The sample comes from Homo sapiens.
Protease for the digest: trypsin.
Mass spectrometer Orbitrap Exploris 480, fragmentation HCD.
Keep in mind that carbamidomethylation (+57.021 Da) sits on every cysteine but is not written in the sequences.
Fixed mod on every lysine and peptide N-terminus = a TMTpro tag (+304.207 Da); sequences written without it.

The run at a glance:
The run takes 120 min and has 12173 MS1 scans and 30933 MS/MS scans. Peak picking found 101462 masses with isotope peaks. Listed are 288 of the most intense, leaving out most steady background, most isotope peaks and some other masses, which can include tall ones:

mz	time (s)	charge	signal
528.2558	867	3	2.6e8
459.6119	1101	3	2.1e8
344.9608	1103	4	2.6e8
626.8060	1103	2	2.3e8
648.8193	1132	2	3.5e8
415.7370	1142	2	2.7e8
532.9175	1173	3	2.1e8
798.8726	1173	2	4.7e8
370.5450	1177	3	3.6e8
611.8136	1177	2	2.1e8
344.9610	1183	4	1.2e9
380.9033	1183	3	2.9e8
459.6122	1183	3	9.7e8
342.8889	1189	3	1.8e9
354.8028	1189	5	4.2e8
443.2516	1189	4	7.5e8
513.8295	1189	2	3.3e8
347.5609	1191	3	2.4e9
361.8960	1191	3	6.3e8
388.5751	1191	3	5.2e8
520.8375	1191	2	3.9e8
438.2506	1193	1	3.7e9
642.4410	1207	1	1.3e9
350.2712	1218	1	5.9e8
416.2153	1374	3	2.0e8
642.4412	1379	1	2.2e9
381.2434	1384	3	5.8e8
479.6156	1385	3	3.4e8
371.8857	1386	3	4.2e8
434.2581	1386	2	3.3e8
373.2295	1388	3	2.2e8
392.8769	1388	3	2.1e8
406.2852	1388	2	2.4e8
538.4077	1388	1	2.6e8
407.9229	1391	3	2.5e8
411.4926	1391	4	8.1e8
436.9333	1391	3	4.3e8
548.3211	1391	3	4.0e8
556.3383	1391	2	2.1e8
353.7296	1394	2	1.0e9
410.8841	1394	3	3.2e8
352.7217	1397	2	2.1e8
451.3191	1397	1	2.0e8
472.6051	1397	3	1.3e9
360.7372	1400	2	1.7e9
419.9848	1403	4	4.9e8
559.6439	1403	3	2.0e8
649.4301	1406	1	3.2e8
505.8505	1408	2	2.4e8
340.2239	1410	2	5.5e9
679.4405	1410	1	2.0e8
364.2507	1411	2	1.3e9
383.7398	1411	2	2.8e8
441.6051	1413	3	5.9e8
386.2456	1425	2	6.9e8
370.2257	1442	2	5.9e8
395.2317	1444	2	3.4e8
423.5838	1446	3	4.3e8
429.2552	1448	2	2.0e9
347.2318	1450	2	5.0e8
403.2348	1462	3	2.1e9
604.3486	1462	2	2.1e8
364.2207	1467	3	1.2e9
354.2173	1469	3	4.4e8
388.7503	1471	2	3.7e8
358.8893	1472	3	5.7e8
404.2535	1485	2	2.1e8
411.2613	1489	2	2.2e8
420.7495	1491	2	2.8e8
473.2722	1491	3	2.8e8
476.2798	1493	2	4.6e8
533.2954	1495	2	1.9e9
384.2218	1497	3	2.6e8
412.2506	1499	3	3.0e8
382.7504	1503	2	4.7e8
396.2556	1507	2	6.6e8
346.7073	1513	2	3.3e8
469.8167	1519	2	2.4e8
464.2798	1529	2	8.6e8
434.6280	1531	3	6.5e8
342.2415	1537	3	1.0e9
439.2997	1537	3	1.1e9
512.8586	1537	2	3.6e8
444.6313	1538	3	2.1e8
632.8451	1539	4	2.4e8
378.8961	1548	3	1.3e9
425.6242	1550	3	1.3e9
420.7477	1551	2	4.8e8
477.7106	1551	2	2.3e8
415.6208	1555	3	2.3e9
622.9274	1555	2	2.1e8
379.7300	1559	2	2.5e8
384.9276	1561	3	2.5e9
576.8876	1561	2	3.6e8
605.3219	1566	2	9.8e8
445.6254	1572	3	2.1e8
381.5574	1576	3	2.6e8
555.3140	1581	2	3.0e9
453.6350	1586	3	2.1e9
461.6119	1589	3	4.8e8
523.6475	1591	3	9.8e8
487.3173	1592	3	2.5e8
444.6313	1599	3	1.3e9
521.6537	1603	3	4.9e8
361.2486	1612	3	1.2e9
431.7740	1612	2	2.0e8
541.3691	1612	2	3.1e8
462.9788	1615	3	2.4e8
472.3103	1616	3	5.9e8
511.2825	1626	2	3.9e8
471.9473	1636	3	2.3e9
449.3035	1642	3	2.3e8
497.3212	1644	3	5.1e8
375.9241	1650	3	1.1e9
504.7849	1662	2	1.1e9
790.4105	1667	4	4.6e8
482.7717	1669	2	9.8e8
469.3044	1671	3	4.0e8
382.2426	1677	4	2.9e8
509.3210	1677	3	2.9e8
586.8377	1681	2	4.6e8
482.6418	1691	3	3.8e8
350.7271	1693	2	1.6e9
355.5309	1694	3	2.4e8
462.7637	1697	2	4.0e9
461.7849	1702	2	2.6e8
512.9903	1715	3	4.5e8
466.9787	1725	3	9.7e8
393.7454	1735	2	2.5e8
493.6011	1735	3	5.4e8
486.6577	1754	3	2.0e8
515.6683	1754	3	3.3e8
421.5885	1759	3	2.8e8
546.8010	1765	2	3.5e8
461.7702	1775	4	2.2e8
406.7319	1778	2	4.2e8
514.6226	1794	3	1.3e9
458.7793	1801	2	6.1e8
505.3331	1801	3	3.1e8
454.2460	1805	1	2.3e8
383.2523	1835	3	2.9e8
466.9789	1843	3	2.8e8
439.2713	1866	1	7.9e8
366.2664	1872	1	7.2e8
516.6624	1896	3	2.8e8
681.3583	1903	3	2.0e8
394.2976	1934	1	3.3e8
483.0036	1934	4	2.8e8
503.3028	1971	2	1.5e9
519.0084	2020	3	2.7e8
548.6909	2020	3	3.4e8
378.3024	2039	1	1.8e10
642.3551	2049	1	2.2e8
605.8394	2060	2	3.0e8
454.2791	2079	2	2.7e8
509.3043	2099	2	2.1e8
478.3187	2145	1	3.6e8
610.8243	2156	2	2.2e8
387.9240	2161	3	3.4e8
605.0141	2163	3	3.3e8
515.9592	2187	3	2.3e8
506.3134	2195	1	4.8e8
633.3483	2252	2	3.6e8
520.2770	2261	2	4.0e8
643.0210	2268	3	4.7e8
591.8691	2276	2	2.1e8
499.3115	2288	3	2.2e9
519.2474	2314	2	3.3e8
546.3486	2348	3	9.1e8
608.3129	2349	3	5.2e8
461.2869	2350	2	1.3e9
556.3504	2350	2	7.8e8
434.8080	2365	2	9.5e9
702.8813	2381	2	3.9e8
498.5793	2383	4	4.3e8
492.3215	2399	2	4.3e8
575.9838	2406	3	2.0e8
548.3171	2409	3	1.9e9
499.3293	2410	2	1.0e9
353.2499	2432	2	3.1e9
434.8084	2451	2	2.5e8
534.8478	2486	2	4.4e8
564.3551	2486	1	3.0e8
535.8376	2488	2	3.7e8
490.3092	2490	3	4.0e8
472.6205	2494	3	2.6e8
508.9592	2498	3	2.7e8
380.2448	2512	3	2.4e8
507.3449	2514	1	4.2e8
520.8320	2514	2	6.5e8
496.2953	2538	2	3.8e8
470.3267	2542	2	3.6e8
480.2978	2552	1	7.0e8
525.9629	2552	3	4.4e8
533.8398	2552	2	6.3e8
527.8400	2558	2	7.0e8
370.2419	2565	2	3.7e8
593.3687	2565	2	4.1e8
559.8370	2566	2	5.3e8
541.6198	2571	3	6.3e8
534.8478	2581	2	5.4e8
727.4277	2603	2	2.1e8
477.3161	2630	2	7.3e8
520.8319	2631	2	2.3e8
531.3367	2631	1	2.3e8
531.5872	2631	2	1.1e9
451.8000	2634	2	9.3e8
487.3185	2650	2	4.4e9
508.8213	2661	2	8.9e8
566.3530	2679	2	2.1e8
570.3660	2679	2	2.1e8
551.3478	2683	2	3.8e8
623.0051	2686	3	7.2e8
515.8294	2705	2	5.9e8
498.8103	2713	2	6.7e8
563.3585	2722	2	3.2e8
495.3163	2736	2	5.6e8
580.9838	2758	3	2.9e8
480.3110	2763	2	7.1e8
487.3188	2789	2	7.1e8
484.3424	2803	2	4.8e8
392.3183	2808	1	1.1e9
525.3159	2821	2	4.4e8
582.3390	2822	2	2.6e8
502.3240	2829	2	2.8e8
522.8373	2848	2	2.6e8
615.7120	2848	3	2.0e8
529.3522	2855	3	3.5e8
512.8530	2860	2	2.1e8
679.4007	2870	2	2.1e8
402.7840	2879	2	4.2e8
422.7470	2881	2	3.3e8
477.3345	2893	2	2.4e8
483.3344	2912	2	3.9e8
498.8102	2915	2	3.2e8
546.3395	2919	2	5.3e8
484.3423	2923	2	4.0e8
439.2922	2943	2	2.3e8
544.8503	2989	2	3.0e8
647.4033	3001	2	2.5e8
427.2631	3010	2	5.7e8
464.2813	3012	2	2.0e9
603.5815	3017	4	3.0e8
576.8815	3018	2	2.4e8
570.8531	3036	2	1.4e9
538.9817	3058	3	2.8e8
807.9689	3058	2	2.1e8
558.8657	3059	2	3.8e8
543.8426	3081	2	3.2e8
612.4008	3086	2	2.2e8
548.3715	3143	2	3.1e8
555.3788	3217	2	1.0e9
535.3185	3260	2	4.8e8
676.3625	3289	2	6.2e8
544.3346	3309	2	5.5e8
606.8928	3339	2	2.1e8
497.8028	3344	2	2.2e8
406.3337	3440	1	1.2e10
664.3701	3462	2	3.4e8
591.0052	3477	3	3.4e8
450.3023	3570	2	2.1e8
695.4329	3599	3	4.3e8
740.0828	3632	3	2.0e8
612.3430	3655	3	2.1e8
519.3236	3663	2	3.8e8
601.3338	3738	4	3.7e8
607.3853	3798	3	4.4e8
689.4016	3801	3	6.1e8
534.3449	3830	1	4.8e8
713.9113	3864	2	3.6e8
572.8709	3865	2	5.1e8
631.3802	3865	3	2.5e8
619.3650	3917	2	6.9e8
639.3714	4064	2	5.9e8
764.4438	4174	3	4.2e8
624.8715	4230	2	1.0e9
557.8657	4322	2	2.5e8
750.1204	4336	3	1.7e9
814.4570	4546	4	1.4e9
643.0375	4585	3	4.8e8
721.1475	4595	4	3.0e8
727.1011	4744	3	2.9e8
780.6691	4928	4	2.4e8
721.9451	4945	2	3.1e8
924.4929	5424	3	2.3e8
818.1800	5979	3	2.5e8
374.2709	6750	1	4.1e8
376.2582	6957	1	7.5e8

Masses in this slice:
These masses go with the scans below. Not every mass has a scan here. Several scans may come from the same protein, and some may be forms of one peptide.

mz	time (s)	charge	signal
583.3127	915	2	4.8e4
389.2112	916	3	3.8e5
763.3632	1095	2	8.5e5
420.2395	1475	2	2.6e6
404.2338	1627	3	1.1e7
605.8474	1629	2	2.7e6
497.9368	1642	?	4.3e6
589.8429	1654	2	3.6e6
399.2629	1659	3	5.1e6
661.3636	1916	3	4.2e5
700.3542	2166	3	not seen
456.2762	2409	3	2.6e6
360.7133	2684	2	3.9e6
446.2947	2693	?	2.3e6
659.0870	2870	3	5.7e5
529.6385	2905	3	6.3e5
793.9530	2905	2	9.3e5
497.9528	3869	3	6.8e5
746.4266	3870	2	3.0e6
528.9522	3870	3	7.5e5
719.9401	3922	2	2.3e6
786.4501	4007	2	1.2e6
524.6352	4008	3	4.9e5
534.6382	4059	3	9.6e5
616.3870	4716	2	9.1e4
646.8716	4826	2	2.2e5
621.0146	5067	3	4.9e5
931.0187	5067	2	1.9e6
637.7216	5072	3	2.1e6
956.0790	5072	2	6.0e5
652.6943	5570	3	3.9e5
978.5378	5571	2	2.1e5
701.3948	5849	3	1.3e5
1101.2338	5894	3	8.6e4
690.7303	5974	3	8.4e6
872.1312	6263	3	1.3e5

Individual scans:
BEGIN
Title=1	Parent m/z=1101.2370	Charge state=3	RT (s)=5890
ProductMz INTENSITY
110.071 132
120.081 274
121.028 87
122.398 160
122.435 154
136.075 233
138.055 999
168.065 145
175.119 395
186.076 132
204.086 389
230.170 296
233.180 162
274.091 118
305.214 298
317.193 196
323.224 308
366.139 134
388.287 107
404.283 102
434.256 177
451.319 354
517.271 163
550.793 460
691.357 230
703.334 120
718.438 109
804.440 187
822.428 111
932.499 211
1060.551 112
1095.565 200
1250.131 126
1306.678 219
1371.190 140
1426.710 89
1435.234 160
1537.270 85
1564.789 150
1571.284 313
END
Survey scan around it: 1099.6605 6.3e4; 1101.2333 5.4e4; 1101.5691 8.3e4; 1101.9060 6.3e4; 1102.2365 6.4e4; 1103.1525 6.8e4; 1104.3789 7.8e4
Proposed sequence: EQELQQTLQQEQSVLDQLRGEAEAAR - strong, 90%
From: Plectin (PLEC, Q15149)
Fragment assignments: 175.119 y1; 317.193 y3; 517.271 y5; 703.334 y7; 550.793 y10²⁺; 434.256 b1; 691.357 b3; 804.440 b4; 932.499 b5; 1060.551 b6; 1095.565 parent-NH3³⁺; 305.214 intact tag

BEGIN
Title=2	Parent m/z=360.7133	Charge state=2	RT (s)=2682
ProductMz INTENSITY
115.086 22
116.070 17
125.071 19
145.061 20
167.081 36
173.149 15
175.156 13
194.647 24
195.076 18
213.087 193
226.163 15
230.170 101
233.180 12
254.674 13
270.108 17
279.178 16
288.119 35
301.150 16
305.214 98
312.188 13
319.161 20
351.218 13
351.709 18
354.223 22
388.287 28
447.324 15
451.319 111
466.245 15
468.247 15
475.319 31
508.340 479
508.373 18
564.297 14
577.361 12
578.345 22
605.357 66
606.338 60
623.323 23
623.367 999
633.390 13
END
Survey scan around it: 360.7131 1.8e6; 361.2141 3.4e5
Proposed sequence: no reliable match

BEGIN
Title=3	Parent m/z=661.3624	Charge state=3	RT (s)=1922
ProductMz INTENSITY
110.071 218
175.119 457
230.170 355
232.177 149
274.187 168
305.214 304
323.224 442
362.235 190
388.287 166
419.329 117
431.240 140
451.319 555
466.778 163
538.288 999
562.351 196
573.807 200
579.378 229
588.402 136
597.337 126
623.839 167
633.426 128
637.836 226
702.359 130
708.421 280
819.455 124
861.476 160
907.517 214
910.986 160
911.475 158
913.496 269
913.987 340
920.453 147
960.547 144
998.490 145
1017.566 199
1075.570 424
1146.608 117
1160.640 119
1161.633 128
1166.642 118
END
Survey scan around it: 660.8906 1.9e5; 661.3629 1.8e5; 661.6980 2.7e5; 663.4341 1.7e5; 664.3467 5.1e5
Proposed sequence: REEAAVDAQQ(+0.98)QK - very strong, 99%
From: Plectin (PLEC, Q15149)
Fragment assignments: 451.319 y1; 579.378 y2; 708.421 y3; 907.517 y5; 861.476 b5; 431.240 b5²⁺; 960.547 b6; 1075.570 b7; 538.288 b7²⁺; 1146.608 b8; 573.807 b8²⁺; 637.836 b9²⁺; 702.359 b10²⁺; 562.351 y2-NH3; 819.455 y4-NH3; 623.839 y9-NH3²⁺; 305.214 intact tag

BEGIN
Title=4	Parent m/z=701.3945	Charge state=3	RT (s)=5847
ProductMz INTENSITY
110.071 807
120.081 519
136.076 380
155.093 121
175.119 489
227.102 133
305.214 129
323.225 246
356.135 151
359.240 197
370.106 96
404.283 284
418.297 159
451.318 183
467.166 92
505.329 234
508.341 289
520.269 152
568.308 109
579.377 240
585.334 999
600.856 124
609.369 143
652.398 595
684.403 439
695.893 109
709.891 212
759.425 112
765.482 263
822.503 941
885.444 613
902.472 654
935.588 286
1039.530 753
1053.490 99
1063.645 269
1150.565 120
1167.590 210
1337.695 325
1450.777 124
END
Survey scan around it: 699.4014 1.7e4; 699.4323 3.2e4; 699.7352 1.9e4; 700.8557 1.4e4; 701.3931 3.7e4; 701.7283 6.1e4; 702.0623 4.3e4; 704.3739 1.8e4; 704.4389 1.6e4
Proposed sequence: VTFLGLQHW(+31.99)VPELAR - strong, 90%
From: Lactadherin (MFGE8, Q08431)
Fragment assignments: 175.119 y1; 359.240 y3; 585.334 y5; 684.403 y6; 902.472 y7; 1039.530 y8; 520.269 y8²⁺; 1167.590 y9; 1337.695 y11; 1450.777 y12; 404.283 b1; 505.329 b2; 652.398 b3; 765.482 b4; 822.503 b5; 935.588 b6; 1063.645 b7; 600.856 b8²⁺; 709.891 b9²⁺; 759.425 b10²⁺; 568.308 y5-NH3; 885.444 y7-NH3; 1150.565 y9-NH3; 227.102 internal PE; 356.135 internal HW(+31.99); 110.071 imm H; 120.081 imm F; 305.214 intact tag

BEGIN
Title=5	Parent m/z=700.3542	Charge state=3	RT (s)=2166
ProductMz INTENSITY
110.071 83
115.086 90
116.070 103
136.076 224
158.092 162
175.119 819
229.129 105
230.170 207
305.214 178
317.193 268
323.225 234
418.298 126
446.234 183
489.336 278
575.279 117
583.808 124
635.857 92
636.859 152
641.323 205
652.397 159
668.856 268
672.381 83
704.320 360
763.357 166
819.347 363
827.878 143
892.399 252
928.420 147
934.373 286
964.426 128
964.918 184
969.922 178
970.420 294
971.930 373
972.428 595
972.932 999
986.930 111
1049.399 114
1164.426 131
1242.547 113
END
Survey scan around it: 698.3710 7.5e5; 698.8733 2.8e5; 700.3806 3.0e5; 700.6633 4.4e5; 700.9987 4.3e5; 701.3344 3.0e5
Proposed sequence: no reliable match

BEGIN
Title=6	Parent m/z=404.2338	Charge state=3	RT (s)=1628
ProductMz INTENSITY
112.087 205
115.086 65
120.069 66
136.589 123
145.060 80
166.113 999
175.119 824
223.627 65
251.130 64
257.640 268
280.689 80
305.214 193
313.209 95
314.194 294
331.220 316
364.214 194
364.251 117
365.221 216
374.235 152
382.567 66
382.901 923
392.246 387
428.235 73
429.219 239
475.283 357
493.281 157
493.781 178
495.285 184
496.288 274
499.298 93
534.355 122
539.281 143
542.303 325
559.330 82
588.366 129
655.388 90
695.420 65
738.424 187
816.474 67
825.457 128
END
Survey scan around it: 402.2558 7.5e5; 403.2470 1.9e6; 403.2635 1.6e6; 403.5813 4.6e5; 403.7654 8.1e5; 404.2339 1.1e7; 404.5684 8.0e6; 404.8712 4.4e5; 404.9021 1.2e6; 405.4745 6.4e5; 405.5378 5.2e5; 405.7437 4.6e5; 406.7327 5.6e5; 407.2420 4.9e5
Proposed sequence: SM(+15.99)IIDRR - very strong, 99%
From: Plectin (PLEC, Q15149)
Fragment assignments: 175.119 y1; 331.220 y2; 166.113 y2²⁺; 223.627 y3²⁺; 559.330 y4; 392.246 b1; 539.281 b2; 313.209 y2-H2O; 314.194 y2-NH3; 428.235 y3-H2O; 429.219 y3-NH3; 542.303 y4-NH3; 655.388 y5-NH3; 475.283 b2-CH4SO; 588.366 b3-CH4SO; 816.474 b5-CH4SO; 364.251 a1; 382.901 parent-CH4SO³⁺; 112.087 imm R-NH3; 305.214 intact tag

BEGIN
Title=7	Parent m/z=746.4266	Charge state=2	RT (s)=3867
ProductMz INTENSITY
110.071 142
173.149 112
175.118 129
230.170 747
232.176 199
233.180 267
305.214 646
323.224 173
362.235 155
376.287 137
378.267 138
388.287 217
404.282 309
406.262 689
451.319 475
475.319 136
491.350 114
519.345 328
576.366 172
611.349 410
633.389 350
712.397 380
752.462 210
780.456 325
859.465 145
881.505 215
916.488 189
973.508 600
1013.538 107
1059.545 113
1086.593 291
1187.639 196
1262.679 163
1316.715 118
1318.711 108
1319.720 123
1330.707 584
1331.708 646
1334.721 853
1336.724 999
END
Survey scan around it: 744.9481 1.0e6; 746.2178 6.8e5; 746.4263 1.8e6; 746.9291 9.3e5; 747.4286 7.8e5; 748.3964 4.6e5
Proposed sequence: GTAVFTCK - very strong, 98%
From: Obscurin (OBSCN, Q5VST9)
Fragment assignments: 451.319 y1; 611.349 y2; 712.397 y3; 859.465 y4; 362.235 b1; 633.389 b4; 780.456 b5; 881.505 b6; 752.462 a5; 305.214 intact tag

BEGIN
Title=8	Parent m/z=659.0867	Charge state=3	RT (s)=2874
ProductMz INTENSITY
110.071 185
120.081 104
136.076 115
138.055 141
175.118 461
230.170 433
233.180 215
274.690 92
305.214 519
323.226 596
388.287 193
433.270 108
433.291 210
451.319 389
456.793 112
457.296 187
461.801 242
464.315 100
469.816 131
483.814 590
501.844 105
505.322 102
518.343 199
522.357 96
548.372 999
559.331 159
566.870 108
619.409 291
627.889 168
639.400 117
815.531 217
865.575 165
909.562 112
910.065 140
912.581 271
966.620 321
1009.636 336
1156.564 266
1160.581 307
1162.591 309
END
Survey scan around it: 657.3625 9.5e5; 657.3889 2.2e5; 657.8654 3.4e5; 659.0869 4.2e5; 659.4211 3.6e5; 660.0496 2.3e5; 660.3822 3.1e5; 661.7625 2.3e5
Proposed sequence: QKTPPPVAPK - very strong, 99%
From: Synaptopodin-2 (SYNPO2, Q9UMS6)
Fragment assignments: 451.319 y1; 548.372 y2; 274.690 y2²⁺; 619.409 y3; 815.531 y5; 912.581 y6; 456.793 y6²⁺; 1009.636 y7; 505.322 y7²⁺; 433.270 b1; 865.575 b2; 433.291 b2²⁺; 966.620 b3; 483.814 b3²⁺; 305.214 intact tag

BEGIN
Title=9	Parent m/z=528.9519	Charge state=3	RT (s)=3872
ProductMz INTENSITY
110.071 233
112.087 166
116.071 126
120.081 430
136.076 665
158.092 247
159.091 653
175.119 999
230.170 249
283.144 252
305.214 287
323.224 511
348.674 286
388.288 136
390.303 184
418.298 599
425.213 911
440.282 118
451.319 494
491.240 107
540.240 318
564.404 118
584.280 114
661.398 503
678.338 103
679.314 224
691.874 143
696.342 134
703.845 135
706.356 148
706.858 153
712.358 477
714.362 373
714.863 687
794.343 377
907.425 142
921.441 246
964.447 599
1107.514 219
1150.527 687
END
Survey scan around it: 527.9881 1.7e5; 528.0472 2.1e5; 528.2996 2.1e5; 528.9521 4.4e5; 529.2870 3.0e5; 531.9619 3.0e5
Proposed sequence: LWGIDRDSYR - very strong, 99%
From: cAMP-dependent protein kinase type I-alpha regulatory subunit (PRKAR1A, P10644) (or a close relative)
Fragment assignments: 175.119 y1; 425.213 y3; 540.240 y4; 696.342 y5; 348.674 y5²⁺; 491.240 y8²⁺; 584.280 y9²⁺; 418.298 b1; 661.398 b3; 158.092 y1-NH3; 679.314 y5-NH3; 794.343 y6-NH3; 907.425 y7-NH3; 964.447 y8-NH3; 1150.527 y9-NH3; 390.303 a1; 112.087 imm R-NH3; 136.076 imm Y; 159.091 imm W; 305.214 intact tag

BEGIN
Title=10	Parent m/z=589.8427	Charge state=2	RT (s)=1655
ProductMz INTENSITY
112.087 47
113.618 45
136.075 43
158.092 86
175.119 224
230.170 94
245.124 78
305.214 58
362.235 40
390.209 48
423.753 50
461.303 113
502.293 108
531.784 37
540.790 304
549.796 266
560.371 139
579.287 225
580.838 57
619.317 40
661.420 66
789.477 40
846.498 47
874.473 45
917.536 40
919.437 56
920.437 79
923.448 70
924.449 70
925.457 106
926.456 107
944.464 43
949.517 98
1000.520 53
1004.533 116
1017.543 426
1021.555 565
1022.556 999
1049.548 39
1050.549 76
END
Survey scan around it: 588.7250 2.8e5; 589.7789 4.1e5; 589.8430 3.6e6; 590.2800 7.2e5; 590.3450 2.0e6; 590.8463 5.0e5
Proposed sequence: GVVTQGASR - very strong, 99%
From: Lactadherin (MFGE8, Q08431)
Fragment assignments: 175.119 y1; 390.209 y4; 619.317 y6; 362.235 b1; 461.303 b2; 560.371 b3; 661.420 b4; 789.477 b5; 846.498 b6; 917.536 b7; 158.092 y1-NH3; 245.124 y2-NH3; 580.838 parent-H2O²⁺; 112.087 imm R-NH3; 305.214 intact tag

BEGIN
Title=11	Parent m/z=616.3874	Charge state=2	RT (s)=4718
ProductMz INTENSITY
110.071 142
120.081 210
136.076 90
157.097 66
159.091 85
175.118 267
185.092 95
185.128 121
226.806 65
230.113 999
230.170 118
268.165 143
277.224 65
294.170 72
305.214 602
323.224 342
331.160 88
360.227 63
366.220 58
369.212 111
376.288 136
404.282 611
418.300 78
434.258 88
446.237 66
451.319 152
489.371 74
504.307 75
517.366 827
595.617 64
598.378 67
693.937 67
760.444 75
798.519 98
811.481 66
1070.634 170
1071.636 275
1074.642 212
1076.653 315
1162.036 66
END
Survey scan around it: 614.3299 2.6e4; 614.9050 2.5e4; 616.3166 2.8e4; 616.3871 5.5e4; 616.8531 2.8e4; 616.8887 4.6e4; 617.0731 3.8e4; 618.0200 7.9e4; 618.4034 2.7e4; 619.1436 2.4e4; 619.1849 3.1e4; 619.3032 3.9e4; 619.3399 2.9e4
Proposed sequence: unknown

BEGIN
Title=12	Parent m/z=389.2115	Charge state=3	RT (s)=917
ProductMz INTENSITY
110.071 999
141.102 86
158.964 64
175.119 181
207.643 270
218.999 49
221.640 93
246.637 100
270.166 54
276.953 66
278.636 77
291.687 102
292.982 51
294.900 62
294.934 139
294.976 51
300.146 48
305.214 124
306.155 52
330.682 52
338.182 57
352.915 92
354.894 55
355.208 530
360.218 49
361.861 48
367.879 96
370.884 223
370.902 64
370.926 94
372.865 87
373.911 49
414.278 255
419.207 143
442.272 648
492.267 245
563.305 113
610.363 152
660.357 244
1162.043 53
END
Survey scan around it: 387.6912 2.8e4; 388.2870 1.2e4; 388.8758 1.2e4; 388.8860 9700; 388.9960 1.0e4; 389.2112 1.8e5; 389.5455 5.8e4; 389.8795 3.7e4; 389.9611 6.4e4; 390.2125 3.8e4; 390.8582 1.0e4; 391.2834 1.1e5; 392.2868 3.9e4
Proposed sequence: HPAHPM(+15.99)R - strong, 95%
From: Plectin (PLEC, Q15149)
Fragment assignments: 175.119 y1; 419.207 y3; 278.636 y4²⁺; 442.272 b1; 221.640 b1²⁺; 270.166 b2²⁺; 610.363 b3; 355.208 y3-CH4SO; 492.267 y4-CH4SO; 246.637 y4-CH4SO²⁺; 563.305 y5-CH4SO; 660.357 y6-CH4SO; 414.278 a1; 367.879 parent-CH4SO³⁺; 306.155 internal PAH; 110.071 imm H; 305.214 intact tag

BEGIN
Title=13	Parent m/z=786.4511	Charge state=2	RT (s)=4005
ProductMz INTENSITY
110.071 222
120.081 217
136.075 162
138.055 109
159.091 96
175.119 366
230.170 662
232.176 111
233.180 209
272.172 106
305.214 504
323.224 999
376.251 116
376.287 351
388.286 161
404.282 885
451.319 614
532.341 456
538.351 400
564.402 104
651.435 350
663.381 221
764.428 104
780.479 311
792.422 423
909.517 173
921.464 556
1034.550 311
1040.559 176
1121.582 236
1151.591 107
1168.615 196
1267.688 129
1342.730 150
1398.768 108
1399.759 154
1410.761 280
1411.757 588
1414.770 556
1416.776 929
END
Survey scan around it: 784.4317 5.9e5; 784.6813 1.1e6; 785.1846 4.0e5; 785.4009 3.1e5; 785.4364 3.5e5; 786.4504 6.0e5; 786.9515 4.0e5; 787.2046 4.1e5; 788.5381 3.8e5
Proposed sequence: VQMEELSK - very strong, 99%
From: Plectin (PLEC, Q15149)
Fragment assignments: 451.319 y1; 538.351 y2; 651.435 y3; 780.479 y4; 909.517 y5; 1040.559 y6; 1168.615 y7; 404.282 b1; 532.341 b2; 663.381 b3; 792.422 b4; 921.464 b5; 1034.550 b6; 1121.582 b7; 1151.591 y7-NH3; 376.287 a1; 764.428 a4; 305.214 intact tag

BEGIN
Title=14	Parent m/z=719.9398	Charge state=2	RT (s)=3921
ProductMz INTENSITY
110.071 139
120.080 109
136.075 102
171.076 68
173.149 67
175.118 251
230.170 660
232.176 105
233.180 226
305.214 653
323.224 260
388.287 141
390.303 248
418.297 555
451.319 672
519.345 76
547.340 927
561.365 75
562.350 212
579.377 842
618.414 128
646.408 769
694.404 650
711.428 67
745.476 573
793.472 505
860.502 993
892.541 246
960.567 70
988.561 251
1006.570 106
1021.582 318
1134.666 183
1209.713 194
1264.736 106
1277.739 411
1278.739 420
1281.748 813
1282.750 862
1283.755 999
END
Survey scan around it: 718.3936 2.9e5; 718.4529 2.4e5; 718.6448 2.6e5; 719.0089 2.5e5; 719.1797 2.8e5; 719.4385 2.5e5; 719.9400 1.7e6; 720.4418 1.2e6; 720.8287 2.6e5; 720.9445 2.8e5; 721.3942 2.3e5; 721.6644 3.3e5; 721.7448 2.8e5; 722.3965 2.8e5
Proposed sequence: LEVVDQK - very strong, 99%
From: Growth/differentiation factor 10 (GDF10, P55107)
Fragment assignments: 451.319 y1; 579.377 y2; 694.404 y3; 793.472 y4; 892.541 y5; 1021.582 y6; 418.297 b1; 547.340 b2; 646.408 b3; 745.476 b4; 860.502 b5; 988.561 b6; 561.365 y2-H2O; 562.350 y2-NH3; 390.303 a1; 519.345 a2; 618.414 a3; 960.567 a6; 711.428 parent-NH3²⁺; 305.214 intact tag

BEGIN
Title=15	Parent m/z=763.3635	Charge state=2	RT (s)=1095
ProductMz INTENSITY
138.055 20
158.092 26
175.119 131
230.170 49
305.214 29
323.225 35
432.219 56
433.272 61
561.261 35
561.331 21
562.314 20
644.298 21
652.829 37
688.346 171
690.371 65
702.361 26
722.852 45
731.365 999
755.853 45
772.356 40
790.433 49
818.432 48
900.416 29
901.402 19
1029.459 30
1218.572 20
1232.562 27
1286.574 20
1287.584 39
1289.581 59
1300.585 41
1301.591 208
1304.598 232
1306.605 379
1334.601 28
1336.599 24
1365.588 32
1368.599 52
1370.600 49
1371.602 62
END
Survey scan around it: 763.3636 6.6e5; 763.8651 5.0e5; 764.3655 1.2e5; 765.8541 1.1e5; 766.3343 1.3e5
Proposed sequence: QQQ(+0.98)QM(+15.99)EQER - weak, 50%; else QQ(+0.98)QQM(+15.99)EQER - very weak, 35%
These differ only in where the modification sits.
From: Plectin (PLEC, Q15149)
Fragment assignments for the leading candidate: 175.119 y1; 432.219 y3; 561.261 y4; 433.272 b1; 561.331 b2; 690.371 b3; 818.432 b4; 158.092 y1-NH3; 644.298 y5-CH4SO; 772.356 y6-CH4SO; 901.402 y7-CH4SO; 1029.459 y8-CH4SO; 790.433 a4; 731.365 parent-CH4SO²⁺; 305.214 intact tag

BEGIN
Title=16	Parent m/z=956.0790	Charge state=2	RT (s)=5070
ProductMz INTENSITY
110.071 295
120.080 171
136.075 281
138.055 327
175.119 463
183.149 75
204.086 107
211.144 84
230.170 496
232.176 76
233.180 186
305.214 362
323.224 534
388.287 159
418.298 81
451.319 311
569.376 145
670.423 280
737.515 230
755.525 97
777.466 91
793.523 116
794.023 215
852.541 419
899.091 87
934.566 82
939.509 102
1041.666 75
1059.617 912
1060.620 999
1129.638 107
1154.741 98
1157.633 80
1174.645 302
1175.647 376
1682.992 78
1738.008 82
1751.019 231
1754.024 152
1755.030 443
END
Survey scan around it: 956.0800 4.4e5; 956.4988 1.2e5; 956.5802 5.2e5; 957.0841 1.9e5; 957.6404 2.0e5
Proposed sequence: KN(+0.98)LFETPILAR - very strong, 99%
From: Lactadherin (MFGE8, Q08431)
Fragment assignments: 175.119 y1; 569.376 y5; 670.423 y6; 1059.617 y9; 1174.645 y10; 737.515 b1; 852.541 b2; 120.080 imm F; 305.214 intact tag; 1060.620 y9 isotope; 1175.647 y10 isotope

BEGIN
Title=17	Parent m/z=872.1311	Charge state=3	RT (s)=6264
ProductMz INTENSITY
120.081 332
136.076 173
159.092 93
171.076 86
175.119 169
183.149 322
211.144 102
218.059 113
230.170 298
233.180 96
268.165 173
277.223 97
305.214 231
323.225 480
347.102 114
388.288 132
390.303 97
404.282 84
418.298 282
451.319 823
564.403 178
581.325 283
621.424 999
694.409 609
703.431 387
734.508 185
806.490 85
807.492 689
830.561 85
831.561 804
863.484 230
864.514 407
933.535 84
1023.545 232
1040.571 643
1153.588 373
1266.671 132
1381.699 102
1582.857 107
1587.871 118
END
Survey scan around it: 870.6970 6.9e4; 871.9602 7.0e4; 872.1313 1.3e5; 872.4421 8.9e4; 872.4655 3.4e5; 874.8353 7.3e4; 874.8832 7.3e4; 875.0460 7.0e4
Proposed sequence: FELLGCELN(+0.98)GCANPLGLK - strong, 95%
From: Lactadherin (MFGE8, Q08431)
Fragment assignments: 451.319 y1; 564.403 y2; 621.424 y3; 734.508 y4; 831.561 y5; 581.325 b2; 694.409 b3; 807.492 b4; 864.514 b5; 1153.588 b7; 1266.671 b8; 1381.699 b9; 183.149 internal PL-CO; 211.144 internal PL; 218.059 internal GC; 268.165 internal PLG; 347.102 internal GCE; 120.081 imm F; 305.214 intact tag

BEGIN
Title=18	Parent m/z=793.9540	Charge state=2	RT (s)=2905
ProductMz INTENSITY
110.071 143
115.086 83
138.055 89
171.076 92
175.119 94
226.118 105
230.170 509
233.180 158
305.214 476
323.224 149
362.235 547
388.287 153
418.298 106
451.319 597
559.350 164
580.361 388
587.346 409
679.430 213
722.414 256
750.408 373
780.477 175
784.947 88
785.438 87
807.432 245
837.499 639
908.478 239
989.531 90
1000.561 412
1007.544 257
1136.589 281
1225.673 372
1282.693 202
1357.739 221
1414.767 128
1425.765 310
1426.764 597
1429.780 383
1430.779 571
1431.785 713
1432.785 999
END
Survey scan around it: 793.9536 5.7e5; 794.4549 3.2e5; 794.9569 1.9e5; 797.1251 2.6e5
Proposed sequence: GPQYGTVEK - very strong, 99%
From: Protein kinase C and casein kinase substrate in neurons protein 2 (PACSIN2, Q9UNF0)
Fragment assignments: 451.319 y1; 580.361 y2; 679.430 y3; 780.477 y4; 837.499 y5; 1000.561 y6; 1225.673 y8; 362.235 b1; 587.346 b3; 750.408 b4; 807.432 b5; 908.478 b6; 1007.544 b7; 1136.589 b8; 989.531 b7-H2O; 559.350 a3; 722.414 a4; 784.947 parent-H2O²⁺; 785.438 parent-NH3²⁺; 226.118 internal PQ; 305.214 intact tag

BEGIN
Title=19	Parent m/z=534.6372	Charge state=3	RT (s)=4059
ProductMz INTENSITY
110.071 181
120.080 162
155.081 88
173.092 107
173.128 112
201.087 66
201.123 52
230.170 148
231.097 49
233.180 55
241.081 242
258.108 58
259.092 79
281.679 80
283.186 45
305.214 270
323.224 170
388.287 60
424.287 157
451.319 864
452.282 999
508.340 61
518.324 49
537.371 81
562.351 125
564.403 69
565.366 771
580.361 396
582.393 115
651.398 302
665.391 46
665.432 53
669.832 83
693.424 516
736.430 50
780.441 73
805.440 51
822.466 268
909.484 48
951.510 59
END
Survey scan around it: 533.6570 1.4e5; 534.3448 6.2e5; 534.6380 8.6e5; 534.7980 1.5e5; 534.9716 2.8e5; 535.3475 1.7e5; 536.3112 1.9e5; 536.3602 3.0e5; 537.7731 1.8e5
Proposed sequence: FLQEEAEK - very strong, 99%
From: Plectin (PLEC, Q15149)
Fragment assignments: 451.319 y1; 580.361 y2; 651.398 y3; 780.441 y4; 909.484 y5; 452.282 b1; 565.366 b2; 693.424 b3; 822.466 b4; 951.510 b5; 562.351 y2-H2O; 281.679 y2-H2O²⁺; 805.440 b4-NH3; 424.287 a1; 537.371 a2; 665.432 a3; 173.092 internal EA-CO; 201.087 internal EA; 231.097 internal EE-CO; 241.081 internal EE-H2O; 258.108 internal QE; 259.092 internal EE; 120.080 imm F; 305.214 intact tag

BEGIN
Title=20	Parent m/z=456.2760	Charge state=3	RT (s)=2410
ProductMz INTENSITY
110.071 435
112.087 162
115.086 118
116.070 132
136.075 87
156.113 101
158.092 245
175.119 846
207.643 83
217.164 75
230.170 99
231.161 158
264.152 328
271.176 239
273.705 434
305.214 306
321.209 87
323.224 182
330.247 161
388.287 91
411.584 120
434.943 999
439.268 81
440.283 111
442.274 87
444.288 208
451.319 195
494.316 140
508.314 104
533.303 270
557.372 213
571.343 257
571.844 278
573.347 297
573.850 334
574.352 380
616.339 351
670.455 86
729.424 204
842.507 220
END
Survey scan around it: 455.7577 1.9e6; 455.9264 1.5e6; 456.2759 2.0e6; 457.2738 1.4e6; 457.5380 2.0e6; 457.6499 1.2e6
Proposed sequence: RILM(+15.99)GSTLR - strong, 90%
From: cAMP-dependent protein kinase type I-alpha regulatory subunit (PRKAR1A, P10644) (or a close relative)
Fragment assignments: 175.119 y1; 533.303 y5; 231.161 b1²⁺; 158.092 y1-NH3; 271.176 y2-NH3; 616.339 y6-CH4SO; 729.424 y7-CH4SO; 842.507 y8-CH4SO; 557.372 b2-NH3; 670.455 b3-NH3; 434.943 parent-CH4SO³⁺; 112.087 imm R-NH3; 305.214 intact tag

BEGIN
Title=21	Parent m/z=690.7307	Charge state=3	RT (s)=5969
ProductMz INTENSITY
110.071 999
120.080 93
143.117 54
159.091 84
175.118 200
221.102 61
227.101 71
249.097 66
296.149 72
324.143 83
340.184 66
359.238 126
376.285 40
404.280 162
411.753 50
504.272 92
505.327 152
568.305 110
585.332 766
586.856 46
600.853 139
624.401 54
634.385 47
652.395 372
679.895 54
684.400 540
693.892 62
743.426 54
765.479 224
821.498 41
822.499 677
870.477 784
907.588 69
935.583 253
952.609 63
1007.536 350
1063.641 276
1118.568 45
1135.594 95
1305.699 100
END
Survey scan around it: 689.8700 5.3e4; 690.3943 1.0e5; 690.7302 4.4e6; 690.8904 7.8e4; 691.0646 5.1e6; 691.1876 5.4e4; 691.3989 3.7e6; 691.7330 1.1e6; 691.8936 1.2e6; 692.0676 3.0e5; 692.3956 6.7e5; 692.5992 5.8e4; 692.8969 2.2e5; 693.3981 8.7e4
Compared with scan 4, this peptide measures about 31.99 Da lighter. The peaks in common include scan 4's b5, b6, b7, b8²⁺, y1, y3, y5 and y6. Shifted by that mass, divided by the ion's charge: scan 4's b9²⁺ to 693.892, b10²⁺ to 743.426, y7 to 870.477, y8 to 1007.536, y8²⁺ to 504.272.
Proposed sequence: VTFLGLQHWVPELAR - very strong, 99%
From: Lactadherin (MFGE8, Q08431)
Fragment assignments: 175.118 y1; 359.238 y3; 585.332 y5; 684.400 y6; 870.477 y7; 1007.536 y8; 504.272 y8²⁺; 1135.594 y9; 568.305 y9²⁺; 1305.699 y11; 404.280 b1; 505.327 b2; 652.395 b3; 765.479 b4; 822.499 b5; 935.583 b6; 1063.641 b7; 600.853 b8²⁺; 693.892 b9²⁺; 743.426 b10²⁺; 1118.568 y9-NH3; 634.385 b3-H2O; 376.285 a1; 624.401 a3; 907.588 a6; 227.101 internal PE; 296.149 internal HW-CO; 324.143 internal HW; 340.184 internal PEL; 110.071 imm H; 120.080 imm F; 159.091 imm W

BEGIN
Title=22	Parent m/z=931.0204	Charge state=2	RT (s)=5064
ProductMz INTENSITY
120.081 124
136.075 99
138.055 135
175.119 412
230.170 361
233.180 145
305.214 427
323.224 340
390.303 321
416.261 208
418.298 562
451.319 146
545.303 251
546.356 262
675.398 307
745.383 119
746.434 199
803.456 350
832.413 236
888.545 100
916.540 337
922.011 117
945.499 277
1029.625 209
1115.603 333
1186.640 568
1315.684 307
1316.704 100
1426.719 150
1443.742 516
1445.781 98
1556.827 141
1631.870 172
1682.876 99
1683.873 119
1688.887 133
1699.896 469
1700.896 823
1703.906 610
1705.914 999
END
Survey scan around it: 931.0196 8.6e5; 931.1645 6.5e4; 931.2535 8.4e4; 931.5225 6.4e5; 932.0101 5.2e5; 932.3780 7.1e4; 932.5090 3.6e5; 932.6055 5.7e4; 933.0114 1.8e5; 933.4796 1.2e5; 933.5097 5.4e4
Proposed sequence: LQEAGILSAEELQR - very strong, 99%
From: Plectin (PLEC, Q15149)
Fragment assignments: 175.119 y1; 416.261 y3; 545.303 y4; 745.383 y6; 832.413 y7; 945.499 y8; 1115.603 y10; 1186.640 y11; 1315.684 y12; 1443.742 y13; 418.298 b1; 546.356 b2; 675.398 b3; 746.434 b4; 803.456 b5; 916.540 b6; 1029.625 b7; 1445.781 b11; 1426.719 y13-NH3; 390.303 a1; 888.545 a6; 922.011 parent-H2O²⁺; 305.214 intact tag

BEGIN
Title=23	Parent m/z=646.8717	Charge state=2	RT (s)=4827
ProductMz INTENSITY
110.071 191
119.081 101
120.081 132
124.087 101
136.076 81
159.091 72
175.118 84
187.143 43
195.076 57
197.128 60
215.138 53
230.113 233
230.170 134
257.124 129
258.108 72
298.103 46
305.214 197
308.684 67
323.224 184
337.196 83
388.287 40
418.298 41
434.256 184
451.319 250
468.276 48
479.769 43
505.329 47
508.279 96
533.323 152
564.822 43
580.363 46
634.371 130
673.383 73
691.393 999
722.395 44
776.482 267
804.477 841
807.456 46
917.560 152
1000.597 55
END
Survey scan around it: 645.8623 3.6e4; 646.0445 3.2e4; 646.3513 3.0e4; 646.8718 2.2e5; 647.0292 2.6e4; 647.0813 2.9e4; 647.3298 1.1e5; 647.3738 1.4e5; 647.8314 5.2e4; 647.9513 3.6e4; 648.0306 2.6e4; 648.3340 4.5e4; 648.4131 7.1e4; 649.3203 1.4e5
Proposed sequence: EVTGIITQGA - very strong, 99%
From: Lactadherin (MFGE8, Q08431)
Fragment assignments: 434.256 b1; 533.323 b2; 634.371 b3; 691.393 b4; 804.477 b5; 917.560 b6; 257.124 y3-H2O; 258.108 y3-NH3; 673.383 b4-H2O; 1000.597 b7-H2O; 505.329 a2; 776.482 a5; 187.143 internal IT-CO; 197.128 internal IT-H2O; 215.138 internal IT; 230.113 internal TQ; 305.214 intact tag

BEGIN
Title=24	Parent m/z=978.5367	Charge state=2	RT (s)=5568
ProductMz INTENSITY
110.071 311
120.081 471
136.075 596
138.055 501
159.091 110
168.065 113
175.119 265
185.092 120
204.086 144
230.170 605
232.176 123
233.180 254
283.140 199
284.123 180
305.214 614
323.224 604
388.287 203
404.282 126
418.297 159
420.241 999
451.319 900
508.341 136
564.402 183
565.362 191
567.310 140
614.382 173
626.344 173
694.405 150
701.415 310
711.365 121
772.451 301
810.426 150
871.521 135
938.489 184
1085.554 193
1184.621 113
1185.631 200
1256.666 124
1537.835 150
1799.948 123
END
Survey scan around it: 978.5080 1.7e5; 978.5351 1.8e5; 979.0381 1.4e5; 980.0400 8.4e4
Proposed sequence: N(+0.98)FGSVQFVASYK - very strong, 99%
From: Lactadherin (MFGE8, Q08431)
Fragment assignments: 451.319 y1; 614.382 y2; 701.415 y3; 772.451 y4; 871.521 y5; 420.241 b1; 567.310 b2; 711.365 b4; 810.426 b5; 938.489 b6; 1085.554 b7; 1184.621 b8; 120.081 imm F; 136.075 imm Y; 305.214 intact tag

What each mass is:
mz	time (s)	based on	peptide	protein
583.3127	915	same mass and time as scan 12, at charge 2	HPAHPM(+15.99)R	PLEC
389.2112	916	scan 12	HPAHPM(+15.99)R	PLEC
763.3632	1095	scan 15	QQQ(+0.98)QM(+15.99)EQER (site uncertain)	PLEC
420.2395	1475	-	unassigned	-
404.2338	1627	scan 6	SM(+15.99)IIDRR	PLEC
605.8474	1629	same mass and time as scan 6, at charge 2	SM(+15.99)IIDRR	PLEC
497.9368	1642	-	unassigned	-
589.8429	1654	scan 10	GVVTQGASR	MFGE8
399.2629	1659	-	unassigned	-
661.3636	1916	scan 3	REEAAVDAQQ(+0.98)QK	PLEC
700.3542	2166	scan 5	unassigned	-
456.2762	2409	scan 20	RILM(+15.99)GSTLR	PRKAR1A (or a close relative)
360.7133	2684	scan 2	unassigned	-
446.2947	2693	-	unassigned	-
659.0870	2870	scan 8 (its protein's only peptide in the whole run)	QKTPPPVAPK	SYNPO2 (rests on one peptide)
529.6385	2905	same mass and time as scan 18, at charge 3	GPQYGTVEK	PACSIN2
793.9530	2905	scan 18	GPQYGTVEK	PACSIN2
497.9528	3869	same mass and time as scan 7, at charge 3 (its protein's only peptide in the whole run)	GTAVFTCK	OBSCN (rests on one peptide)
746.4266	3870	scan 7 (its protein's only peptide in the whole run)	GTAVFTCK	OBSCN (rests on one peptide)
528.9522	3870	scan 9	LWGIDRDSYR	PRKAR1A (or a close relative)
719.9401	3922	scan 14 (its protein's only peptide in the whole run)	LEVVDQK	GDF10 (rests on one peptide)
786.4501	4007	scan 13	VQMEELSK	PLEC
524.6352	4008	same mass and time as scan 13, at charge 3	VQMEELSK	PLEC
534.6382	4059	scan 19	FLQEEAEK	PLEC
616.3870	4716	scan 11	unassigned	-
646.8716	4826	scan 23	EVTGIITQGA	MFGE8
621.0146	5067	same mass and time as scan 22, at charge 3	LQEAGILSAEELQR	PLEC
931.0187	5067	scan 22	LQEAGILSAEELQR	PLEC
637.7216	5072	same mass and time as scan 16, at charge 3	KN(+0.98)LFETPILAR	MFGE8
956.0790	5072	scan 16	KN(+0.98)LFETPILAR	MFGE8
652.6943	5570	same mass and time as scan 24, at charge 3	N(+0.98)FGSVQFVASYK	MFGE8
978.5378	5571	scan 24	N(+0.98)FGSVQFVASYK	MFGE8
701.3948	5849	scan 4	VTFLGLQHW(+31.99)VPELAR	MFGE8
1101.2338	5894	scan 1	EQELQQTLQQEQSVLDQLRGEAEAAR	PLEC
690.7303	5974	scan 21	VTFLGLQHWVPELAR	MFGE8
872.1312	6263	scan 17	FELLGCELN(+0.98)GCANPLGLK	MFGE8

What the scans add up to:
- Scans 1, 3, 6, 12, 13, 15, 19 and 22: 8 peptides of Plectin (PLEC, Q15149). These scans cover residues 935-941, 1541-1552, 2199-2224, 2372-2379, 2402-2409, 2674-2682, 2795-2808 and 4329-4335 of its 4684 residues.
- Scans 4, 10, 16, 17, 21, 23 and 24: 6 peptides of Lactadherin (MFGE8, Q08431). These scans cover residues 93-107, 140-148, 220-237, 298-307, 309-320 and 355-365 of its 387 residues.
- Scans 9 and 20: 2 peptides of cAMP-dependent protein kinase type I-alpha regulatory subunit (PRKAR1A, P10644). These scans cover residues 223-241 of its 381 residues. Each could also come from a close relative.